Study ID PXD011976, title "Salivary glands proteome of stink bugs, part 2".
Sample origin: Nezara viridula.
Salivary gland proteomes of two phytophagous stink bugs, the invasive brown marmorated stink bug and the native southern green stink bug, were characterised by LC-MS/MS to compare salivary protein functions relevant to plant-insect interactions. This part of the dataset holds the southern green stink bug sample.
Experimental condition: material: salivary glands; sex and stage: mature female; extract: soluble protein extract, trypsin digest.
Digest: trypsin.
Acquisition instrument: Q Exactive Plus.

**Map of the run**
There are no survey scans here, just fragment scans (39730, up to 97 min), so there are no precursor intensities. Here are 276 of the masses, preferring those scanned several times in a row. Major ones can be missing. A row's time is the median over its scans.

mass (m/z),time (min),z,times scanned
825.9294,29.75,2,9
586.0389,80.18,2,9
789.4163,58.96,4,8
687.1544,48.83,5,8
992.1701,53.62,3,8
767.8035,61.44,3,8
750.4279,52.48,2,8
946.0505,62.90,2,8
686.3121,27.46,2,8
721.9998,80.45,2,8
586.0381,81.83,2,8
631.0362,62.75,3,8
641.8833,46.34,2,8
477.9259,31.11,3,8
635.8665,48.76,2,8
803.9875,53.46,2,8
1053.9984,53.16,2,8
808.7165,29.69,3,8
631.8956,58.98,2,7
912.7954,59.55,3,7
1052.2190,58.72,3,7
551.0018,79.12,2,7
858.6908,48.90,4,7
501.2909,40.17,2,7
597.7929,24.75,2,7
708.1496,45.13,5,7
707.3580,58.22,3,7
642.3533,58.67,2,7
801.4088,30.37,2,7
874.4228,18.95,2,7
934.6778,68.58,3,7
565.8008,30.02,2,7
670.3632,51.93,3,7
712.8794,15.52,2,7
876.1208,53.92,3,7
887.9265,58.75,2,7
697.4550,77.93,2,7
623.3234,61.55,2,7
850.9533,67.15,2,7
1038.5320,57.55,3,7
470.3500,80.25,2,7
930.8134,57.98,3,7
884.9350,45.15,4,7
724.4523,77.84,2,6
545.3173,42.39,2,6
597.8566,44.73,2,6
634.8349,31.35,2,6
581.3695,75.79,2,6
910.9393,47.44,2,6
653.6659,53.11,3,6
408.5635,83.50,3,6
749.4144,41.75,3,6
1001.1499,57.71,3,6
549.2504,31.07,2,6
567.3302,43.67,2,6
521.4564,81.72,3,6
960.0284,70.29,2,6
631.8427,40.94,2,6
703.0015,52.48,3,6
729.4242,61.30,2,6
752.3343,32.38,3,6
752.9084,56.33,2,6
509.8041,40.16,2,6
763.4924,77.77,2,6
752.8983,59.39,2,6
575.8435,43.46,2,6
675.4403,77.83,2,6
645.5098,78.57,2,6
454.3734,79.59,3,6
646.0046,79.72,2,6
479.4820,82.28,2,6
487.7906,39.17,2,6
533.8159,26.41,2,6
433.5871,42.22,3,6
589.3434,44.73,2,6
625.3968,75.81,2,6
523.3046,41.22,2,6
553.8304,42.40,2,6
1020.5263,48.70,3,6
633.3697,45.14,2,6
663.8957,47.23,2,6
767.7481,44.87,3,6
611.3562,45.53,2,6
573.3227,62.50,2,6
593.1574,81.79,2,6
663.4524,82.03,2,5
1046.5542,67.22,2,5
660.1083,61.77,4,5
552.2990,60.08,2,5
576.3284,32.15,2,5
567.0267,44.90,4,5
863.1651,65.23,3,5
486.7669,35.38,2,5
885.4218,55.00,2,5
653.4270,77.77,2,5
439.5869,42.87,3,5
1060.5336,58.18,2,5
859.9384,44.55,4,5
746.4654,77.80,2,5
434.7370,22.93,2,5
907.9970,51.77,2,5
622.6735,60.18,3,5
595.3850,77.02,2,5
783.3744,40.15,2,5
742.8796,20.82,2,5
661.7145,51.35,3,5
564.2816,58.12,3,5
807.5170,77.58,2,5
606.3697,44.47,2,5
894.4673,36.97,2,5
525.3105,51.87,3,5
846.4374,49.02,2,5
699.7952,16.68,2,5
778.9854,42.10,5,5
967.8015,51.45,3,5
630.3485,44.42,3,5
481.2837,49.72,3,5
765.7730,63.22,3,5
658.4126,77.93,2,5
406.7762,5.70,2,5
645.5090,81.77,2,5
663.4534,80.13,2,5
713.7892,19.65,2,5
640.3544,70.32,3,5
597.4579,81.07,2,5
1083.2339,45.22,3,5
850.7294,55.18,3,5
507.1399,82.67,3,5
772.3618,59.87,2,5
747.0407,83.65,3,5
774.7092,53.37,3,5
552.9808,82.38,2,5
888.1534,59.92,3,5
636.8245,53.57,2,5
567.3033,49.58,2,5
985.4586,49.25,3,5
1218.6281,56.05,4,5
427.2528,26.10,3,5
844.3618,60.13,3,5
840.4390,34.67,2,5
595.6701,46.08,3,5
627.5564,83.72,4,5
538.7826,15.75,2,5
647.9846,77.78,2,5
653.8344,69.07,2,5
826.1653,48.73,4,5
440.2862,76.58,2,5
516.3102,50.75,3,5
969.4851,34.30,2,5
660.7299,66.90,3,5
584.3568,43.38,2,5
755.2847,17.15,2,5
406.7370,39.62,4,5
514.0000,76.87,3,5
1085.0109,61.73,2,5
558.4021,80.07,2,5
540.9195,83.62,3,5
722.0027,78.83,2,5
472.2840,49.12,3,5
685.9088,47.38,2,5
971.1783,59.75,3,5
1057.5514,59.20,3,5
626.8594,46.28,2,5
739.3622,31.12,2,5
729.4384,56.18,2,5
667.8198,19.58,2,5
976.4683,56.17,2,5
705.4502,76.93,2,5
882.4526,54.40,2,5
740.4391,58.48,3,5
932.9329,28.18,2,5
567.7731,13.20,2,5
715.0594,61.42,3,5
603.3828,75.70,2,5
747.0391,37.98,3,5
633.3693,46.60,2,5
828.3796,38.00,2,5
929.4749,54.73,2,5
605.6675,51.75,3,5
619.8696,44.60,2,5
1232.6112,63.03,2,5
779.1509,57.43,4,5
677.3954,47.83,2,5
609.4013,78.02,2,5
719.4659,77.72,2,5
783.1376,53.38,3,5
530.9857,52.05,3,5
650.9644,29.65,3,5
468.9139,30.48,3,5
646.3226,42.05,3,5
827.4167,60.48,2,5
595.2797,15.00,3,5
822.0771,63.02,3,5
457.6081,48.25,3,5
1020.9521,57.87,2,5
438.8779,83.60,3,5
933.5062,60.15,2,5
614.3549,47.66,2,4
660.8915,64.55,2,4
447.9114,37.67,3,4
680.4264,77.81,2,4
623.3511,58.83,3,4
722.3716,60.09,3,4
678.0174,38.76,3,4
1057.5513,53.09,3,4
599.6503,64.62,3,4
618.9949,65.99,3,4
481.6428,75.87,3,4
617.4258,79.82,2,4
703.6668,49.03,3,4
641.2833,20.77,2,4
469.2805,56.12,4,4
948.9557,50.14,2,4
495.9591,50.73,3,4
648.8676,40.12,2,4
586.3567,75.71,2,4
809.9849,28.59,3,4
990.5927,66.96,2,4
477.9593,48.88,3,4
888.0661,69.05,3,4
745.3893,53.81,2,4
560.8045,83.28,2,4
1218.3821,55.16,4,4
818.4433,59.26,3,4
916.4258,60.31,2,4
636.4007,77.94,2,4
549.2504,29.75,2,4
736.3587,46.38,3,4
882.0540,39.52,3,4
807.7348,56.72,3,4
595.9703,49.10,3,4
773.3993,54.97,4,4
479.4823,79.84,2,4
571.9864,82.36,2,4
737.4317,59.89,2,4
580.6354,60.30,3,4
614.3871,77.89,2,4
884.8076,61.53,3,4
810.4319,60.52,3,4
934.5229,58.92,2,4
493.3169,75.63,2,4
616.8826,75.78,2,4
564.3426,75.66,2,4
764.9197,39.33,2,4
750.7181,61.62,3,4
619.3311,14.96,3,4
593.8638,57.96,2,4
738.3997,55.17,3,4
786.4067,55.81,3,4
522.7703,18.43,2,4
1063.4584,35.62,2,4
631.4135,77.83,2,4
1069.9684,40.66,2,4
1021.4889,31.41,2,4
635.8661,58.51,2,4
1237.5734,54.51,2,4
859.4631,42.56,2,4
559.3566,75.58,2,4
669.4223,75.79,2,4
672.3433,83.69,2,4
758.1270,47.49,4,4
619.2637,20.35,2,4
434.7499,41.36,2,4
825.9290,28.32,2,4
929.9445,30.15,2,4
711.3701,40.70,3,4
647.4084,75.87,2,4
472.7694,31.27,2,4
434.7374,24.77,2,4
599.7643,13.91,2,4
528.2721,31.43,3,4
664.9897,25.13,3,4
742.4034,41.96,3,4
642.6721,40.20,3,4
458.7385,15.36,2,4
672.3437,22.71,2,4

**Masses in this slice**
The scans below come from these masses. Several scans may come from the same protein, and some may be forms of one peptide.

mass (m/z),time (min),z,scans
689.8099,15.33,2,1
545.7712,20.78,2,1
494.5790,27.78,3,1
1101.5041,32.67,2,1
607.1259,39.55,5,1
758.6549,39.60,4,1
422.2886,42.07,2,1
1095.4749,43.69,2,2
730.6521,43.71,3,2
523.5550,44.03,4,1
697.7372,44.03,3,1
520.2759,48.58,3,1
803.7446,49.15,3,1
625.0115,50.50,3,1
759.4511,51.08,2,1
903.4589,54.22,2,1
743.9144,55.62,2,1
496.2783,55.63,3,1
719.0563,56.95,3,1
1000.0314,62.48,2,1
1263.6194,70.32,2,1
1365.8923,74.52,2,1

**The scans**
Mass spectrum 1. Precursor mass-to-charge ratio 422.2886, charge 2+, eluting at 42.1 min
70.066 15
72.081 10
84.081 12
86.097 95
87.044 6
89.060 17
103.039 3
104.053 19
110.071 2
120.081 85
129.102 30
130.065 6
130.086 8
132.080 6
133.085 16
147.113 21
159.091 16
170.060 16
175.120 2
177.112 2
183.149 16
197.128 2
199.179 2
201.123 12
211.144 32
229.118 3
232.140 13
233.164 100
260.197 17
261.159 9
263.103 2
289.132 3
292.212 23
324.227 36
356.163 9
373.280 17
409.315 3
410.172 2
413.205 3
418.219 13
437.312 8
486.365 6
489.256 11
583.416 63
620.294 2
Labelled peaks:
147.113	y1 +K
260.197	y2 +L
373.280	y3 +I
486.365	y4 +I
583.416	y5 +P
292.212	y5(2+)
261.159	b2 +FI
129.102	y1-H2O
130.086	y1-NH3
233.164	a2
183.149	IP-CO internal
211.144	IP internal
324.227	IPI internal
437.312	IPII internal
70.066	imm P
84.081	imm K-NH3
86.097	imm L/I
120.081	imm F
Ranking: {"FIPIILK": "45%", "FLPLILK": "45%"}
These differ only by I and L, which have the same mass.
From: MMS19 nucleotide excision repair protein (NEZAVI_LOCUS2550, A0A9P0E7J1)

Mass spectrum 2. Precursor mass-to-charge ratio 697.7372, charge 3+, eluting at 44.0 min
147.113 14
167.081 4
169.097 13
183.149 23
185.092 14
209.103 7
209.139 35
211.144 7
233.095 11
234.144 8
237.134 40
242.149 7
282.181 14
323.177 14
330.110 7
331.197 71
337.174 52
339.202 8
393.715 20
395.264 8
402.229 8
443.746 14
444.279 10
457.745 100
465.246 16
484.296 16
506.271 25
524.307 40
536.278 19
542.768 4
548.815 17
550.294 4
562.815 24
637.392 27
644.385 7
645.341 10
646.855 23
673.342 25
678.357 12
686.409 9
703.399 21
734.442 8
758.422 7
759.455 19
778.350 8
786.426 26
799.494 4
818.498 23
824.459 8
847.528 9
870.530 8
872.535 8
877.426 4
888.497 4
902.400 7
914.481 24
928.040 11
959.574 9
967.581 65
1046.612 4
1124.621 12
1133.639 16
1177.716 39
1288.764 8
Labelled peaks:
147.113	y1 +K
234.144	y2 +S
331.197	y3 +P
444.279	y4 +I
686.409	y6 +LE
799.494	y7 +I
870.530	y8 +A
967.581	y9 +P
484.296	y9(2+)
1177.716	y11 +PI
928.040	y17(2+)
237.134	b2 +HV
465.246	b4 +ID
536.278	b5 +A
673.342	b6 +H
337.174	b6(2+)
786.426	b7 +I
393.715	b7(2+)
914.481	b8 +Q
457.745	b8(2+)
506.271	b9(2+) +P
1124.621	b10 +I
562.815	b10(2+)
646.855	b12(2+) +PA
703.399	b13(2+) +I
824.459	b15(2+) +LE
1288.764	y12-NH3
644.385	y12-H2O(2+)
209.139	a2
645.341	a6
167.081	PS-H2O internal
169.097	PA internal
183.149	PI-CO internal
185.092	PS internal
209.103	AH internal
211.144	PI internal
242.149	IQ internal
282.181	IPA internal
339.202	IQP internal
395.264	IPAI internal
524.307	PAILE internal
637.392	PAILEI internal
Ranking: {"HVIDAHIQPIPAILEIPSK": "99%"}
From: V-type proton ATPase subunit F (NEZAVI_LOCUS10823, A0A9P0HHI2)

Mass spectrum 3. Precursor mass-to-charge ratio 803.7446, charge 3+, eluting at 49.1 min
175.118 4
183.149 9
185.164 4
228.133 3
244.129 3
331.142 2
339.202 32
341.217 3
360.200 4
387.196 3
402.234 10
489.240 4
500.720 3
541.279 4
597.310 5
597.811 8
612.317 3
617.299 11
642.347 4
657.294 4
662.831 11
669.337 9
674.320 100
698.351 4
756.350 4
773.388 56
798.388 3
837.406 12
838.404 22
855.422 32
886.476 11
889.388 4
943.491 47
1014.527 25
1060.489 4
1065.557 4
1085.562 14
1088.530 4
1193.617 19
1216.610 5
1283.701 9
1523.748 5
Labelled peaks:
175.118	y1 +R
360.200	y3 +NA
489.240	y4 +E
617.299	y5 +Q
674.320	y6 +G
773.388	y7 +V
387.196	y7(2+)
886.476	y8 +L
943.491	y9 +G
1014.527	y10 +A
1085.562	y11 +A
1216.610	y12 +M
228.133	b3 +GLG
341.217	b4 +L
756.350	b8
855.422	b9 +V
1065.557	b11 +PI
1193.617	b12 +Q
1523.748	b16
657.294	y6-NH3
837.406	b9-H2O
331.142	QMA internal
339.202	PIQ internal
541.279	PIQMA internal
612.317	PIQMAA internal
Ranking: {"GLGLDENGVPIQMAAGLVGQENAR": "99%"}
From: RuvB-like helicase (NEZAVI_LOCUS13012, A0A9P0HL53)

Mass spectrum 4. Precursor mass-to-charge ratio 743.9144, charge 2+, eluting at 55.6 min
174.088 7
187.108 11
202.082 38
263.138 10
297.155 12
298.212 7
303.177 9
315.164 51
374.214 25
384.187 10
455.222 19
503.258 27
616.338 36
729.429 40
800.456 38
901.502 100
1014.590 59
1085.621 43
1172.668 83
Labelled peaks:
303.177	y3 +GAR
374.214	y4 +A
503.258	y5 +E
616.338	y6 +L
729.429	y7 +L
800.456	y8 +A
901.502	y9 +T
1014.590	y10 +I
1085.621	y11 +A
1172.668	y12 +S
202.082	b2 +NS
315.164	b3 +L
297.155	b3-H2O
384.187	b4-H2O
455.222	b5-H2O
174.088	a2
298.212	ALL internal
Ranking: {"NSLSAITALLEAGAR": "99%"}
From: Uncharacterized protein (NEZAVI_LOCUS2354, A0A9P0E2T0)

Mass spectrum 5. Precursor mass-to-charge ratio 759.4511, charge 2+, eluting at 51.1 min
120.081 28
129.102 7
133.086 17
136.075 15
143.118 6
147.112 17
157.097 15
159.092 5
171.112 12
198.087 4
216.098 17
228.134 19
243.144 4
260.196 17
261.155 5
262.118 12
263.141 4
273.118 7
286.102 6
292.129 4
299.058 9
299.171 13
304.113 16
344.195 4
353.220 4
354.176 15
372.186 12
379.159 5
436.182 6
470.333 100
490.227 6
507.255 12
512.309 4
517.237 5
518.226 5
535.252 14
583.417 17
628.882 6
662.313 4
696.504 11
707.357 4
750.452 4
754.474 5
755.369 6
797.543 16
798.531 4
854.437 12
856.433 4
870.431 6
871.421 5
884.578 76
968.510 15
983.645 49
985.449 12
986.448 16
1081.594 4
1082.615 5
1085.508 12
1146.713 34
Labelled peaks:
147.112	y1 +K
260.196	y2 +L
470.333	y4 +PI
583.417	y5 +L
696.504	y6 +L
797.543	y7 +T
884.578	y8 +S
983.645	y9 +V
1146.713	y10 +Y
157.097	b2 +VG
372.186	b4 +SQ
535.252	b5 +Y
628.882	y11-H2O(2+)
354.176	b4-H2O
517.237	b5-H2O
518.226	b5-NH3
129.102	a2
507.255	a5
750.452	parent-H2O(2+)
198.087	SQ-H2O internal
216.098	SQ internal
263.141	YV internal
273.118	GSQ internal
292.129	QY internal
379.159	SQY internal
436.182	GSQY internal
136.075	imm Y
Ranking: {"VGSQYVSTLLPILK": "99%"}
From: DNA/pantothenate metabolism flavoprotein C-terminal domain-containing protein (NEZAVI_LOCUS11788, A0A9P0HKH7)

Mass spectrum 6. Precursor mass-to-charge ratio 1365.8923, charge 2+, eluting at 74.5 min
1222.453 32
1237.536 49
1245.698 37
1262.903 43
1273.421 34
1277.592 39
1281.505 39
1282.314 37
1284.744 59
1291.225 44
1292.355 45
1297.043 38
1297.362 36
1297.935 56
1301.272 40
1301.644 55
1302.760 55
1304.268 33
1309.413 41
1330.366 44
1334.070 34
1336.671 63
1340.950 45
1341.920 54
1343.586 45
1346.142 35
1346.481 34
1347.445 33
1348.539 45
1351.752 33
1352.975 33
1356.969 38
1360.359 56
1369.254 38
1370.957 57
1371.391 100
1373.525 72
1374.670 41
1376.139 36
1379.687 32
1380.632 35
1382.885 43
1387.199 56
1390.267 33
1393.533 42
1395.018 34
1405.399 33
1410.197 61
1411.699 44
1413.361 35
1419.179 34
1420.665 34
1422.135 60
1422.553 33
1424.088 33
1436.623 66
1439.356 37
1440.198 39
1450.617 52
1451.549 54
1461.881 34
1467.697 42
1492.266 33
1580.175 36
Labelled peaks: -
Ranking: unidentified

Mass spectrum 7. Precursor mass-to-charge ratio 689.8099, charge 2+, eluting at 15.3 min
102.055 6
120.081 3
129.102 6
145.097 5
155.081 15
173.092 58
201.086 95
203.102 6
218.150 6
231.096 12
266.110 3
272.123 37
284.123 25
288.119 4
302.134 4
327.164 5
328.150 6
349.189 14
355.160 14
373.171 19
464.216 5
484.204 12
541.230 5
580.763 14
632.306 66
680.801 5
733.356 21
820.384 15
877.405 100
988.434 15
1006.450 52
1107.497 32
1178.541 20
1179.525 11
Labelled peaks:
218.150	y2 +AK
349.189	y3 +M
464.216	y4 +D
632.306	y6 +PA
733.356	y7 +T
820.384	y8 +S
877.405	y9 +G
1006.450	y10 +E
1107.497	y11 +T
1178.541	y12 +A
201.086	b2 +AE
272.123	b3 +A
373.171	b4 +T
129.102	y1-H2O
988.434	y10-H2O
580.763	y12-H2O(2+)
355.160	b4-H2O
484.204	b5-H2O
541.230	b6-H2O
173.092	a2
680.801	parent-H2O(2+)
203.102	TE-CO internal
231.096	TE internal
284.123	PAD internal
288.119	TEG internal
302.134	EAT internal
102.055	imm E
Ranking: {"AEATEGSTPADMAK": "99%"}
From: Uncharacterized protein (NEZAVI_LOCUS2354, A0A9P0E2T0)

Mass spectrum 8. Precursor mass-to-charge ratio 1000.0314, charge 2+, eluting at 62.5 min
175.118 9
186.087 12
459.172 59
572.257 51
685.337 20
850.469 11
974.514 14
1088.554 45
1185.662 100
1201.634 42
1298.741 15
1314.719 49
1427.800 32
Labelled peaks:
175.118	y1 +R
974.514	y8
1088.554	y9 +N
1201.634	y10 +I
1314.719	y11 +L
1427.800	y12 +I
459.172	b4
572.257	b5 +I
685.337	b6 +I
Ranking: {"DDIDIILINQNIAEMIR": "90%"}
From: V-type proton ATPase subunit F (NEZAVI_LOCUS10823, A0A9P0HHI2)

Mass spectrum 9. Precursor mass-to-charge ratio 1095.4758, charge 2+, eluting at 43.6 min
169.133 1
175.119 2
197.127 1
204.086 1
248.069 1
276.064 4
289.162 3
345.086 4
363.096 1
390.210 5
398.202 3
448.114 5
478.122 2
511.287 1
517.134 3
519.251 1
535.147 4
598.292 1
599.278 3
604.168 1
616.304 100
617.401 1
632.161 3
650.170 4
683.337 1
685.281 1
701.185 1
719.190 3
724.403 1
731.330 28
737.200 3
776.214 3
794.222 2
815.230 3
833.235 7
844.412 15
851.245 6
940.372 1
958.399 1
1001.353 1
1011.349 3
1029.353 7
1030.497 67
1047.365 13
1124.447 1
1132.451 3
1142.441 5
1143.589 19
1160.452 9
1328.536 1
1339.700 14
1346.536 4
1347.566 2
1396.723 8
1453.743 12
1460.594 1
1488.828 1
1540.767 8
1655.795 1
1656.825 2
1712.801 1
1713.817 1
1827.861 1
Labelled peaks:
175.119	y1 +R
289.162	y2 +N
390.210	y3 +T
519.251	y4 +E
616.304	y5 +P
731.330	y6 +D
844.412	y7 +L
1030.497	y8 +W
1143.589	y9 +I
1339.700	y11 +PV
1396.723	y12 +G
1453.743	y13 +G
1540.767	y14 +S
1655.795	y15 +D
1712.801	y16 +G
1827.861	y17 +D
363.096	b3 +DSC[Carbamidomethyl]
478.122	b4 +D
535.147	b5 +G
650.170	b6 +D
737.200	b7 +S
794.222	b8 +G
851.245	b9 +G
1047.365	b11 +PV
1160.452	b12 +I
1346.536	b13 +W
598.292	y5-H2O
599.278	y5-NH3
345.086	b3-H2O
517.134	b5-H2O
632.161	b6-H2O
719.190	b7-H2O
776.214	b8-H2O
833.235	b9-H2O
1029.353	b11-H2O
1142.441	b12-H2O
1328.536	b13-H2O
1132.451	a12
169.133	PV-CO internal
197.127	PV internal
248.069	SC[Carbamidomethyl] internal
276.064	C[Carbamidomethyl]D internal
448.114	C[Carbamidomethyl]DGD internal
724.403	PVIWLD internal
1713.817	y16+i
Ranking: {"DSC[Carbamidomethyl]DGDSGGPVIWLDPETNR": "75%"}

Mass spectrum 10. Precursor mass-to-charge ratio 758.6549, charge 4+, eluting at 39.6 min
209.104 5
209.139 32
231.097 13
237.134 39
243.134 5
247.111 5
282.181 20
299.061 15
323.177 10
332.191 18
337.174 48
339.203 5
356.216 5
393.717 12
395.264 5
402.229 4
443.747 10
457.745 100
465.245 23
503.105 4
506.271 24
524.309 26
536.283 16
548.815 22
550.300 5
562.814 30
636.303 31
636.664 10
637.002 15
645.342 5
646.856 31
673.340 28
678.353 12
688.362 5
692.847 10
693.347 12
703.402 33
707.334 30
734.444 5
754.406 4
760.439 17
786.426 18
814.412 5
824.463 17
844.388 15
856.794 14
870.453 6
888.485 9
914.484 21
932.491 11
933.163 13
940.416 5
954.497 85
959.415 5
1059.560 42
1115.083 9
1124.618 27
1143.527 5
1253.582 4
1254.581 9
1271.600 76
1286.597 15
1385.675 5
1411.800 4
Against scan 2, the neutral mass is about 940.40 Da heavier. The peaks in common include scan 2's b8, b8(2+), b9(2+), b10, b10(2+), b12(2+), b13(2+) and b15(2+). Shifted by that mass, divided by the ion's charge: that scan's y3 to 1271.600 (y11 here), y9(2+) to 954.497 (y17(2+) here).
Labelled peaks:
332.191	y3 +ANK
707.334	y6 +PYD
844.388	y7 +H
959.415	y8 +D
1271.600	y11 +PSK
636.303	y11(2+)
692.847	y12(2+) +I
870.453	y15(2+) +ILE
954.497	y17(2+) +PA
636.664	y17(3+)
1059.560	y19(2+) +PI
932.491	y25(3+)
237.134	b2 +HV
465.245	b4 +ID
536.283	b5 +A
673.340	b6 +H
337.174	b6(2+)
786.426	b7 +I
393.717	b7(2+)
914.484	b8 +Q
457.745	b8(2+)
506.271	b9(2+) +P
1124.618	b10 +I
562.814	b10(2+)
646.856	b12(2+) +PA
703.402	b13(2+) +I
824.463	b15(2+) +LE
1253.582	y11-H2O
1254.581	y11-NH3
1115.083	y20-NH3(2+)
209.139	a2
645.342	a6
754.406	parent-NH3(4+)
209.104	AH internal
243.134	LE internal
282.181	IPA internal
339.203	IQP internal
356.216	ILE internal
395.264	IPAI internal
524.309	PAILE internal
637.002	y17(3+)+i
693.347	y12(2+)+i
Ranking: {"HVIDAHIQPIPAILEIPSKDHPYDANK": "99%"}
From: V-type proton ATPase subunit F (NEZAVI_LOCUS10823, A0A9P0HHI2)

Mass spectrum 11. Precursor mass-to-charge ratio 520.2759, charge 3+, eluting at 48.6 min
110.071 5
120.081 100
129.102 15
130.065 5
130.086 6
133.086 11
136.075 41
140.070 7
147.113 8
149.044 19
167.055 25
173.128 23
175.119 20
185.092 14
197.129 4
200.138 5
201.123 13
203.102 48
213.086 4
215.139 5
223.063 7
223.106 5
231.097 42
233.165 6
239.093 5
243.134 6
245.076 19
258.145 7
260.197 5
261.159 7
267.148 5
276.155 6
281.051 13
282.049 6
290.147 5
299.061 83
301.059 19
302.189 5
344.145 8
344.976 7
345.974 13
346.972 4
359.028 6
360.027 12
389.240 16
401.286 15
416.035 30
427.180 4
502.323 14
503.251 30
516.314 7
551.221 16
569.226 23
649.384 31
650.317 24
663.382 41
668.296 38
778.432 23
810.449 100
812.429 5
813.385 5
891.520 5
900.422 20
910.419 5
Labelled peaks:
147.113	y1 +K
276.155	y2 +E
389.240	y3 +L
502.323	y4 +L
649.384	y5 +F
778.432	y6 +E
891.520	y7 +L
569.226	b6
668.296	b7 +V
910.419	b9 +LE
129.102	y1-H2O
130.086	y1-NH3
258.145	y2-H2O
551.221	b6-H2O
110.071	imm H
120.081	imm F
Ranking: {"DSGHTAVLEFLLEK": "99%"}
From: Uncharacterized protein (NEZAVI_LOCUS2354, A0A9P0E2T0)

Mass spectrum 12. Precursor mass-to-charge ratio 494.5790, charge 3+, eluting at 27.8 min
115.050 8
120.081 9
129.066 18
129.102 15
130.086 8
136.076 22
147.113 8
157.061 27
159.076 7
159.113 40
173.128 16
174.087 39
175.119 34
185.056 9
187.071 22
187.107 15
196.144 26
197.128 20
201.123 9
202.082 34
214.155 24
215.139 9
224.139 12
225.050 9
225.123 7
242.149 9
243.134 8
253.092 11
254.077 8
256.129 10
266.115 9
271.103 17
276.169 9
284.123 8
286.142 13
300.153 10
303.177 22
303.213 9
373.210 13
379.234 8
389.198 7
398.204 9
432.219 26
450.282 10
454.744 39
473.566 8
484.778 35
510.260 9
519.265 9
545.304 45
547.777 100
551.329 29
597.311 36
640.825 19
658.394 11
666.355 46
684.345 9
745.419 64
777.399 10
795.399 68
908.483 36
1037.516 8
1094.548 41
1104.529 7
Labelled peaks:
175.119	y1 +R
303.213	y2 +K
450.282	y3 +F
551.329	y4 +T
276.169	y4(2+)
666.355	y5 +D
795.399	y6 +E
398.204	y6(2+)
908.483	y7 +I
454.744	y7(2+)
1037.516	y8 +E
519.265	y8(2+)
1094.548	y9 +G
547.777	y9(2+)
597.311	y10(2+) +V
640.825	y11(2+) +S
684.345	y12(2+) +S
202.082	b2 +NS
389.198	y6-H2O(2+)
510.260	y8-H2O(2+)
185.056	b2-NH3
271.103	b3-H2O
174.087	a2
159.076	GE-CO internal
159.113	SV-CO internal
187.071	GE internal
187.107	SV internal
215.139	EI-CO internal
225.123	EI-H2O internal
243.134	EI internal
286.142	VGE internal
300.153	GEI internal
120.081	imm F
Ranking: {"NSSVGEIEDTFKR": "99%"}
From: V-type proton ATPase subunit F (NEZAVI_LOCUS10823, A0A9P0HHI2)

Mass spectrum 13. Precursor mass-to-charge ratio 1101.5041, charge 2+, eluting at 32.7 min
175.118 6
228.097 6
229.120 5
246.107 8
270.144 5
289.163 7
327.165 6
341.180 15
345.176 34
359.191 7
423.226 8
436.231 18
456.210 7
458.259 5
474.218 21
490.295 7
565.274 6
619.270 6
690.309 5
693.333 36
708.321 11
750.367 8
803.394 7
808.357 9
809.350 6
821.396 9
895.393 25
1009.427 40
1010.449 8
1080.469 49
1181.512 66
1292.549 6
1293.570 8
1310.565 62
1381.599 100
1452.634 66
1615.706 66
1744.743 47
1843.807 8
Labelled peaks:
175.118	y1 +R
289.163	y2 +N
436.231	y3 +F
565.274	y4 +E
693.333	y5 +Q
808.357	y6 +D
895.393	y7 +S
1009.427	y8 +N
1080.469	y9 +A
1181.512	y10 +T
1310.565	y11 +E
1381.599	y12 +A
1452.634	y13 +A
1615.706	y14 +Y
1744.743	y15 +E
1843.807	y16 +V
359.191	b4
458.259	b5 +V
750.367	b7 +EY
821.396	b8 +A
1292.549	y11-H2O
270.144	b3-H2O
341.180	b4-H2O
803.394	b8-H2O
228.097	SSA-H2O internal
229.120	VE internal
246.107	SSA internal
345.176	SSAV internal
Ranking: {"ISSAVEYAAETANSDQEFNR": "99%"}
From: Uncharacterized protein (NEZAVI_LOCUS2354, A0A9P0E2T0)

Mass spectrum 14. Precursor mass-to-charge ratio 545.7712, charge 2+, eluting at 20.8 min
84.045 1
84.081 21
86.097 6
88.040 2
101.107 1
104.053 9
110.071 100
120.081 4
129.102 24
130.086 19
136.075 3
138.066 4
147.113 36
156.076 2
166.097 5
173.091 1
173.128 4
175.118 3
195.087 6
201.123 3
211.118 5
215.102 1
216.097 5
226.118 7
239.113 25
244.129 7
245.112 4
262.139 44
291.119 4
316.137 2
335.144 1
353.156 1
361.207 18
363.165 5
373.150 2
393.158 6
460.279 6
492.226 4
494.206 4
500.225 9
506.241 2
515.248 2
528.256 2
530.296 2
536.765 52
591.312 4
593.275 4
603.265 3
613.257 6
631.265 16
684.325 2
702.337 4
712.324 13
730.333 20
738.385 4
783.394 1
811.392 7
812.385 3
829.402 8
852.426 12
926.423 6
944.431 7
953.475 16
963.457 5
Labelled peaks:
147.113	y1 +K
262.139	y2 +D
361.207	y3 +V
460.279	y4 +V
591.312	y5 +M
738.385	y6 +F
852.426	y7 +N
953.475	y8 +T
239.113	b2 +HT
353.156	b3 +N
500.225	b4 +F
631.265	b5 +M
316.137	b5(2+)
730.333	b6 +V
829.402	b7 +V
944.431	b8 +D
129.102	y1-H2O
130.086	y1-NH3
244.129	y2-H2O
245.112	y2-NH3
335.144	b3-H2O
613.257	b5-H2O
712.324	b6-H2O
811.392	b7-H2O
926.423	b8-H2O
211.118	a2
702.337	a6
536.765	parent-H2O(2+)
215.102	VD internal
216.097	TN internal
363.165	TNF internal
393.158	NFM internal
492.226	NFMV internal
494.206	TNFM internal
84.081	imm K-NH3
88.040	imm D
101.107	imm K
104.053	imm M
110.071	imm H
120.081	imm F
Ranking: {"HTNFMVVDK": "99%"}
From: V-type proton ATPase subunit F (NEZAVI_LOCUS10823, A0A9P0HHI2)

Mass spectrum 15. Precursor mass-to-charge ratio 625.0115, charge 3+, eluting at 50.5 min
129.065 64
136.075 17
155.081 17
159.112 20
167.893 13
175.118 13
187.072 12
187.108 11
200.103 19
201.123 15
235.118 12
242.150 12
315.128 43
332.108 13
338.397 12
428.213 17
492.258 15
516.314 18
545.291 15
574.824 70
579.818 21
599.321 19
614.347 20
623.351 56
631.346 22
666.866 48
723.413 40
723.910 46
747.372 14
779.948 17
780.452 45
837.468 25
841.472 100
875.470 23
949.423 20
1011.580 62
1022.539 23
Labelled peaks:
175.118	y1 +R
516.314	y4 +LLD
631.346	y5 +D
841.472	y7 +PL
1011.580	y9 +GL
574.824	y10(2+) +H
623.351	y11(2+) +P
666.866	y12(2+) +S
723.413	y13(2+) +I
779.948	y14(2+) +I
837.468	y15(2+) +D
129.065	b2 +GA
200.103	b3 +A
315.128	b4 +D
428.213	b5 +I
614.347	y11-H2O(2+)
187.072	AD internal
201.123	IS internal
235.118	PH internal
723.910	y13(2+)+i
Ranking: {"GAADIISPHGLPLDLLDR": "99%"}
From: RuvB-like helicase (NEZAVI_LOCUS13012, A0A9P0HL53)

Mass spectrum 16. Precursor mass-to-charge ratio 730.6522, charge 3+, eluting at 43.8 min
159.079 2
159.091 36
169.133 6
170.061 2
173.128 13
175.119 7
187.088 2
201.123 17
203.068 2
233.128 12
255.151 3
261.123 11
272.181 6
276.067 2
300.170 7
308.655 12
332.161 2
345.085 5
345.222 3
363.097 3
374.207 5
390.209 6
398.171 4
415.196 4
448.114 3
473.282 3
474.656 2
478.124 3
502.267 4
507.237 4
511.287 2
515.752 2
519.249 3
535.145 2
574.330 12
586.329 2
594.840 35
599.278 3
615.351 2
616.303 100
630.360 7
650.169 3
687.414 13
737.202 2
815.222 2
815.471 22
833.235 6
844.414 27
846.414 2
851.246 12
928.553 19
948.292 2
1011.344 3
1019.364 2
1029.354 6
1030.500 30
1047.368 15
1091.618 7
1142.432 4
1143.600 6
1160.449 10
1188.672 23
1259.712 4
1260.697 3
Labelled peaks: -
Ranking: no reliable match

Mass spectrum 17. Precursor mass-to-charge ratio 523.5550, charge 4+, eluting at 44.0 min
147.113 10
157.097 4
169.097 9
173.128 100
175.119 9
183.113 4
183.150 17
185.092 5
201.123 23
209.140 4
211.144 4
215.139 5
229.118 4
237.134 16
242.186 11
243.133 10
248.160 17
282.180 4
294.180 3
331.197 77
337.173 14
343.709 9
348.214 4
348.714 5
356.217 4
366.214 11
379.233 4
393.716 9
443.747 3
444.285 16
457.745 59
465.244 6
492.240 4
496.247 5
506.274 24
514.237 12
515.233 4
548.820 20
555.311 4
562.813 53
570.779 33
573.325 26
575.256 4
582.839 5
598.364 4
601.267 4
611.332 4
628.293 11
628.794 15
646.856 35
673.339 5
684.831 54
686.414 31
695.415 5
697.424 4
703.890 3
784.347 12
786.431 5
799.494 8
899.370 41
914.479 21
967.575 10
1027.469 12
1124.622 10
The same neutral mass as scan 2, in a different charge state and at about the same time. Shared peaks include scan 2's b10(2+), b12(2+), y1, y3, y4, y6, y7 and y9.
Labelled peaks:
147.113	y1 +K
331.197	y3 +PS
444.285	y4 +I
573.325	y5 +E
686.414	y6 +L
343.709	y6(2+)
799.494	y7 +I
967.575	y9 +PA
237.134	b2 +HV
465.244	b4 +ID
673.339	b6 +AH
337.173	b6(2+)
786.431	b7 +I
393.716	b7(2+)
914.479	b8 +Q
457.745	b8(2+)
506.274	b9(2+) +P
1124.622	b10 +I
562.813	b10(2+)
611.332	b11(2+) +P
646.856	b12(2+) +A
157.097	y3-H2O(2+)
555.311	y5-H2O
209.140	a2
169.097	PA internal
183.150	PI-CO internal
185.092	PS internal
201.123	ID-CO internal
211.144	PI internal
215.139	LE-CO internal
229.118	ID internal
243.133	LE internal
282.180	IPA internal
356.217	ILE internal
379.233	PIPA internal
Ranking: {"HVIDAHIQPIPAILEIPSK": "99%"}
From: V-type proton ATPase subunit F (NEZAVI_LOCUS10823, A0A9P0HHI2)

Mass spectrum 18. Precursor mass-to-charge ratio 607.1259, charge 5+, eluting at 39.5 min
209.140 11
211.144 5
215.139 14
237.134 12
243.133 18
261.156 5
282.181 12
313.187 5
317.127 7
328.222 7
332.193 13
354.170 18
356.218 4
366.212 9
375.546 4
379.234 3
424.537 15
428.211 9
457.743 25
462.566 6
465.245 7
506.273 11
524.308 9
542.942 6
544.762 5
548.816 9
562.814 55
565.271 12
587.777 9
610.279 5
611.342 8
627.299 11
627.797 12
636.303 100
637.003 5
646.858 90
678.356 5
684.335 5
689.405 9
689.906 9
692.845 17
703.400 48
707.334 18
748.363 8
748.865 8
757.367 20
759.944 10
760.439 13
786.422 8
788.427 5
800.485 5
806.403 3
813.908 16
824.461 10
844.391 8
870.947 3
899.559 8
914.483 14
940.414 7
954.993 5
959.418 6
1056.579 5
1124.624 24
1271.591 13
Same neutral mass as scan 10, in a different charge state and at about the same time. Shared peaks include that scan's b15(2+), y3, y6, y7, y8, y11, y11(2+) and y12(2+).
Labelled peaks:
261.156	y2 +NK
332.193	y3 +A
610.279	y5 +YD
707.334	y6 +P
354.170	y6(2+)
844.391	y7 +H
959.418	y8 +D
587.777	y10(2+) +SK
1271.591	y11 +P
636.303	y11(2+)
424.537	y11(3+)
692.845	y12(2+) +I
757.367	y13(2+) +E
813.908	y14(2+) +L
542.942	y14(3+)
237.134	b2 +HV
465.245	b4 +ID
786.422	b7 +AHI
914.483	b8 +Q
457.743	b8(2+)
506.273	b9(2+) +P
1124.624	b10 +I
562.814	b10(2+)
375.546	b10(3+)
611.342	b11(2+) +P
646.858	b12(2+) +A
703.400	b13(2+) +I
759.944	b14(2+) +L
824.461	b15(2+) +E
627.299	y11-H2O(2+)
684.335	y12-NH3(2+)
748.363	y13-H2O(2+)
209.140	a2
211.144	PI internal
215.139	LE-CO internal
243.133	LE internal
282.181	IPA internal
313.187	PSK internal
356.218	ILE internal
379.234	PIPA internal
428.211	PSKD internal
524.308	PAILE internal
565.271	PSKDH internal
627.797	y11-H2O(2+)+i
748.865	y13-H2O(2+)+i
760.439	b14(2+)+i
Ranking: {"HVIDAHIQPIPAILEIPSKDHPYDANK": "99%"}
From: V-type proton ATPase subunit F (NEZAVI_LOCUS10823, A0A9P0HHI2)

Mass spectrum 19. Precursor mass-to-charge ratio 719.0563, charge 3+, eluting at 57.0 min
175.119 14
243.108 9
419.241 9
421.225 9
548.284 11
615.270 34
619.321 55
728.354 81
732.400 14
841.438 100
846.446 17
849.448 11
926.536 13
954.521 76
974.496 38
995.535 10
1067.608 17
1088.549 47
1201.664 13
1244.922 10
Relative to scan 8, this peptide measures about 156.10 Da heavier. The peaks in common include that scan's y1, y8 and y9. Shifted by that mass: scan 8's b4 to 615.270 (b5 here), b5 to 728.354 (b6 here), b6 to 841.438 (b7 here).
Labelled peaks:
175.119	y1 +R
419.241	y3 +MI
548.284	y4 +E
619.321	y5 +A
732.400	y6 +I
846.446	y7 +N
974.496	y8 +Q
1088.549	y9 +N
615.270	b5
728.354	b6 +I
841.438	b7 +I
421.225	b7(2+)
954.521	b8 +L
1067.608	b9 +I
243.108	NQ internal
Ranking: {"RDDIDIILINQNIAEMIR": "99%"}
From: V-type proton ATPase subunit F (NEZAVI_LOCUS10823, A0A9P0HHI2)

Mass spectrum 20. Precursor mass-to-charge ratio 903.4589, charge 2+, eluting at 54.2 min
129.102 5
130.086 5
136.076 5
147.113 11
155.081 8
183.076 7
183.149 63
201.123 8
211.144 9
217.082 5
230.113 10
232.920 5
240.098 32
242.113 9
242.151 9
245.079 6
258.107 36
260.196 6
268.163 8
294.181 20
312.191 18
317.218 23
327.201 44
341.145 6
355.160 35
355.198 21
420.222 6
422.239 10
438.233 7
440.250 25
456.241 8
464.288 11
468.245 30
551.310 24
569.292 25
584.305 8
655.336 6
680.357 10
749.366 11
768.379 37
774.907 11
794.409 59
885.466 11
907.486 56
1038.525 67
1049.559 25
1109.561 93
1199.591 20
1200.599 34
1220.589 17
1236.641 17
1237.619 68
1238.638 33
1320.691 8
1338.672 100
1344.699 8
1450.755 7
Labelled peaks:
147.113	y1 +K
260.196	y2 +L
317.218	y3 +G
464.288	y4 +F
680.357	y6 +ES
794.409	y7 +N
907.486	y8 +I
1038.525	y9 +M
1109.561	y10 +A
1237.619	y11 +Q
1338.672	y12 +T
774.907	y14(2+) +PI
258.107	b3 +[Acetyl]-ASG
355.160	b4 +P
468.245	b5 +I
569.292	b6 +T
768.379	b8 +QA
129.102	y1-H2O
130.086	y1-NH3
1220.589	y11-NH3
183.076	b2-H2O
240.098	b3-H2O
230.113	a3
440.250	a5
155.081	GP internal
183.149	PI-CO internal
211.144	PI internal
217.082	ES internal
242.113	SGP internal
268.163	GPI internal
294.181	PIT-H2O internal
312.191	PIT internal
355.198	SGPI internal
Ranking: {"[Acetyl]-ASGPITQAMINESFGLK": "99%"}
From: Uncharacterized protein (NEZAVI_LOCUS2354, A0A9P0E2T0)

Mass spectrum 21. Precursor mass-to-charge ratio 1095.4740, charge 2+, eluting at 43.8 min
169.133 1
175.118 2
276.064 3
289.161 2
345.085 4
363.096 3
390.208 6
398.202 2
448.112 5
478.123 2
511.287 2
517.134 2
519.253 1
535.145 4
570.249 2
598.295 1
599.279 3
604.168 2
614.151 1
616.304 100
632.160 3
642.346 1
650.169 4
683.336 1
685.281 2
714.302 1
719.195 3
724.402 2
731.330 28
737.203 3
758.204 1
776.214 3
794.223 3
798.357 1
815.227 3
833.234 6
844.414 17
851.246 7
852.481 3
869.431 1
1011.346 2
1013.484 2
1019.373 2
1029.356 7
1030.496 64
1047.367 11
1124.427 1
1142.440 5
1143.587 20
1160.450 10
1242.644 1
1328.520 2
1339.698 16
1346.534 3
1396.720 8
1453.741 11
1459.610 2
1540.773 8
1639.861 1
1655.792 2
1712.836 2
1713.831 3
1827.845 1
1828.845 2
Labelled peaks:
175.118	y1 +R
289.161	y2 +N
390.208	y3 +T
519.253	y4 +E
616.304	y5 +P
731.330	y6 +D
844.414	y7 +L
1030.496	y8 +W
1143.587	y9 +I
1242.644	y10 +V
1339.698	y11 +P
1396.720	y12 +G
1453.741	y13 +G
1540.773	y14 +S
1655.792	y15 +D
1827.845	y17 +DG
363.096	b3 +DSC[Carbamidomethyl]
478.123	b4 +D
535.145	b5 +G
650.169	b6 +D
737.203	b7 +S
794.223	b8 +G
851.246	b9 +G
1047.367	b11 +PV
1160.450	b12 +I
1346.534	b13 +W
1459.610	b14 +L
598.295	y5-H2O
599.279	y5-NH3
714.302	y6-NH3
345.085	b3-H2O
517.134	b5-H2O
632.160	b6-H2O
719.195	b7-H2O
776.214	b8-H2O
833.234	b9-H2O
1029.356	b11-H2O
1142.440	b12-H2O
1328.520	b13-H2O
1019.373	a11
276.064	C[Carbamidomethyl]D internal
448.112	C[Carbamidomethyl]DGD internal
724.402	PVIWLD internal
1828.845	y17+i
Ranking: {"DSC[Carbamidomethyl]DGDSGGPVIWLDPETNR": "75%"}

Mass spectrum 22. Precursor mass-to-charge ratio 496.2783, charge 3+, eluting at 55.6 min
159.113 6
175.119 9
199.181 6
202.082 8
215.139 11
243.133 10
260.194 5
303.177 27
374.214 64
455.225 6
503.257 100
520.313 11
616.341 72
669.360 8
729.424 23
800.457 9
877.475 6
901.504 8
Same neutral mass as scan 4, in a different charge state and at about the same time. The peaks in common include scan 4's b2, y3, y4, y5, y6, y7, y8 and y9.
Labelled peaks:
175.119	y1 +R
303.177	y3 +GA
374.214	y4 +A
503.257	y5 +E
616.341	y6 +L
729.424	y7 +L
800.457	y8 +A
901.504	y9 +T
202.082	b2 +NS
455.225	b5-H2O
669.360	b7-H2O
215.139	IT internal
243.133	LE internal
Ranking: {"NSLSAITALLEAGAR": "99%"}
From: Uncharacterized protein (NEZAVI_LOCUS2354, A0A9P0E2T0)

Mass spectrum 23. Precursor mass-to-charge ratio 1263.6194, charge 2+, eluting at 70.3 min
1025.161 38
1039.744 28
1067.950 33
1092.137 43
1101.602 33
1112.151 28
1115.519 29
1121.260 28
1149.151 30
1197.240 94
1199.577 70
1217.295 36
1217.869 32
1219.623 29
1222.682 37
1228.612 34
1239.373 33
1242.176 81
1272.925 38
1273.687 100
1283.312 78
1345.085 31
Labelled peaks: -
Ranking: no confident match

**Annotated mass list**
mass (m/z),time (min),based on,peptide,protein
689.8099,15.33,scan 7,AEATEGSTPADMAK,Uncharacterized protein (A0A9P0E2T0)
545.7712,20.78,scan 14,HTNFMVVDK,V-type proton ATPase subunit F (A0A9P0HHI2)
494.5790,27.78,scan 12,NSSVGEIEDTFKR,V-type proton ATPase subunit F (A0A9P0HHI2)
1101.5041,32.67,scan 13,ISSAVEYAAETANSDQEFNR,Uncharacterized protein (A0A9P0E2T0)
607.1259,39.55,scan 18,HVIDAHIQPIPAILEIPSKDHPYDANK,V-type proton ATPase subunit F (A0A9P0HHI2)
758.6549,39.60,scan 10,HVIDAHIQPIPAILEIPSKDHPYDANK,V-type proton ATPase subunit F (A0A9P0HHI2)
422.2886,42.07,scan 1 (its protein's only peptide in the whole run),FIPIILK (I or L uncertain),MMS19 nucleotide excision repair protein (A0A9P0E7J1) (rests on one peptide)
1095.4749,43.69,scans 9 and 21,DSC[Carbamidomethyl]DGDSGGPVIWLDPETNR (uncertain),-
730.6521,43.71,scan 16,unknown,-
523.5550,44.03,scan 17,HVIDAHIQPIPAILEIPSK,V-type proton ATPase subunit F (A0A9P0HHI2)
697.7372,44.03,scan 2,HVIDAHIQPIPAILEIPSK,V-type proton ATPase subunit F (A0A9P0HHI2)
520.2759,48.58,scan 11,DSGHTAVLEFLLEK,Uncharacterized protein (A0A9P0E2T0)
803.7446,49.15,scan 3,GLGLDENGVPIQMAAGLVGQENAR,RuvB-like helicase (A0A9P0HL53)
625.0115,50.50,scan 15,GAADIISPHGLPLDLLDR,RuvB-like helicase (A0A9P0HL53)
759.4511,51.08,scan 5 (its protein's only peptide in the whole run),VGSQYVSTLLPILK,DNA/pantothenate metabolism flavoprotein C-terminal domain-containing protein (A0A9P0HKH7) (rests on one peptide)
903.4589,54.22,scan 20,[Acetyl]-ASGPITQAMINESFGLK,Uncharacterized protein (A0A9P0E2T0)
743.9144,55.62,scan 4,NSLSAITALLEAGAR,Uncharacterized protein (A0A9P0E2T0)
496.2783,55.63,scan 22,NSLSAITALLEAGAR,Uncharacterized protein (A0A9P0E2T0)
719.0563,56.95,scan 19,RDDIDIILINQNIAEMIR,V-type proton ATPase subunit F (A0A9P0HHI2)
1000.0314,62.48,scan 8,DDIDIILINQNIAEMIR,V-type proton ATPase subunit F (A0A9P0HHI2)
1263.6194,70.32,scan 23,unknown,-
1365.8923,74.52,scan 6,unknown,-

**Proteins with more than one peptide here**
- Scans 2, 8, 10, 12, 14, 17, 18 and 19: 6 peptides of V-type proton ATPase subunit F (NEZAVI_LOCUS10823, A0A9P0HHI2). These scans cover residues 37-58 and 62-106 of its 123 residues.
- Scans 3 and 15: 2 peptides of RuvB-like helicase (NEZAVI_LOCUS13012, A0A9P0HL53). These scans cover residues 23-46 and 340-357 of its 456 residues.
- Scans 4, 7, 11, 13, 20 and 22: 5 peptides of Uncharacterized protein (NEZAVI_LOCUS2354, A0A9P0E2T0). These scans cover residues 2-18, 32-51, 215-229 and 398-425 of its 427 residues.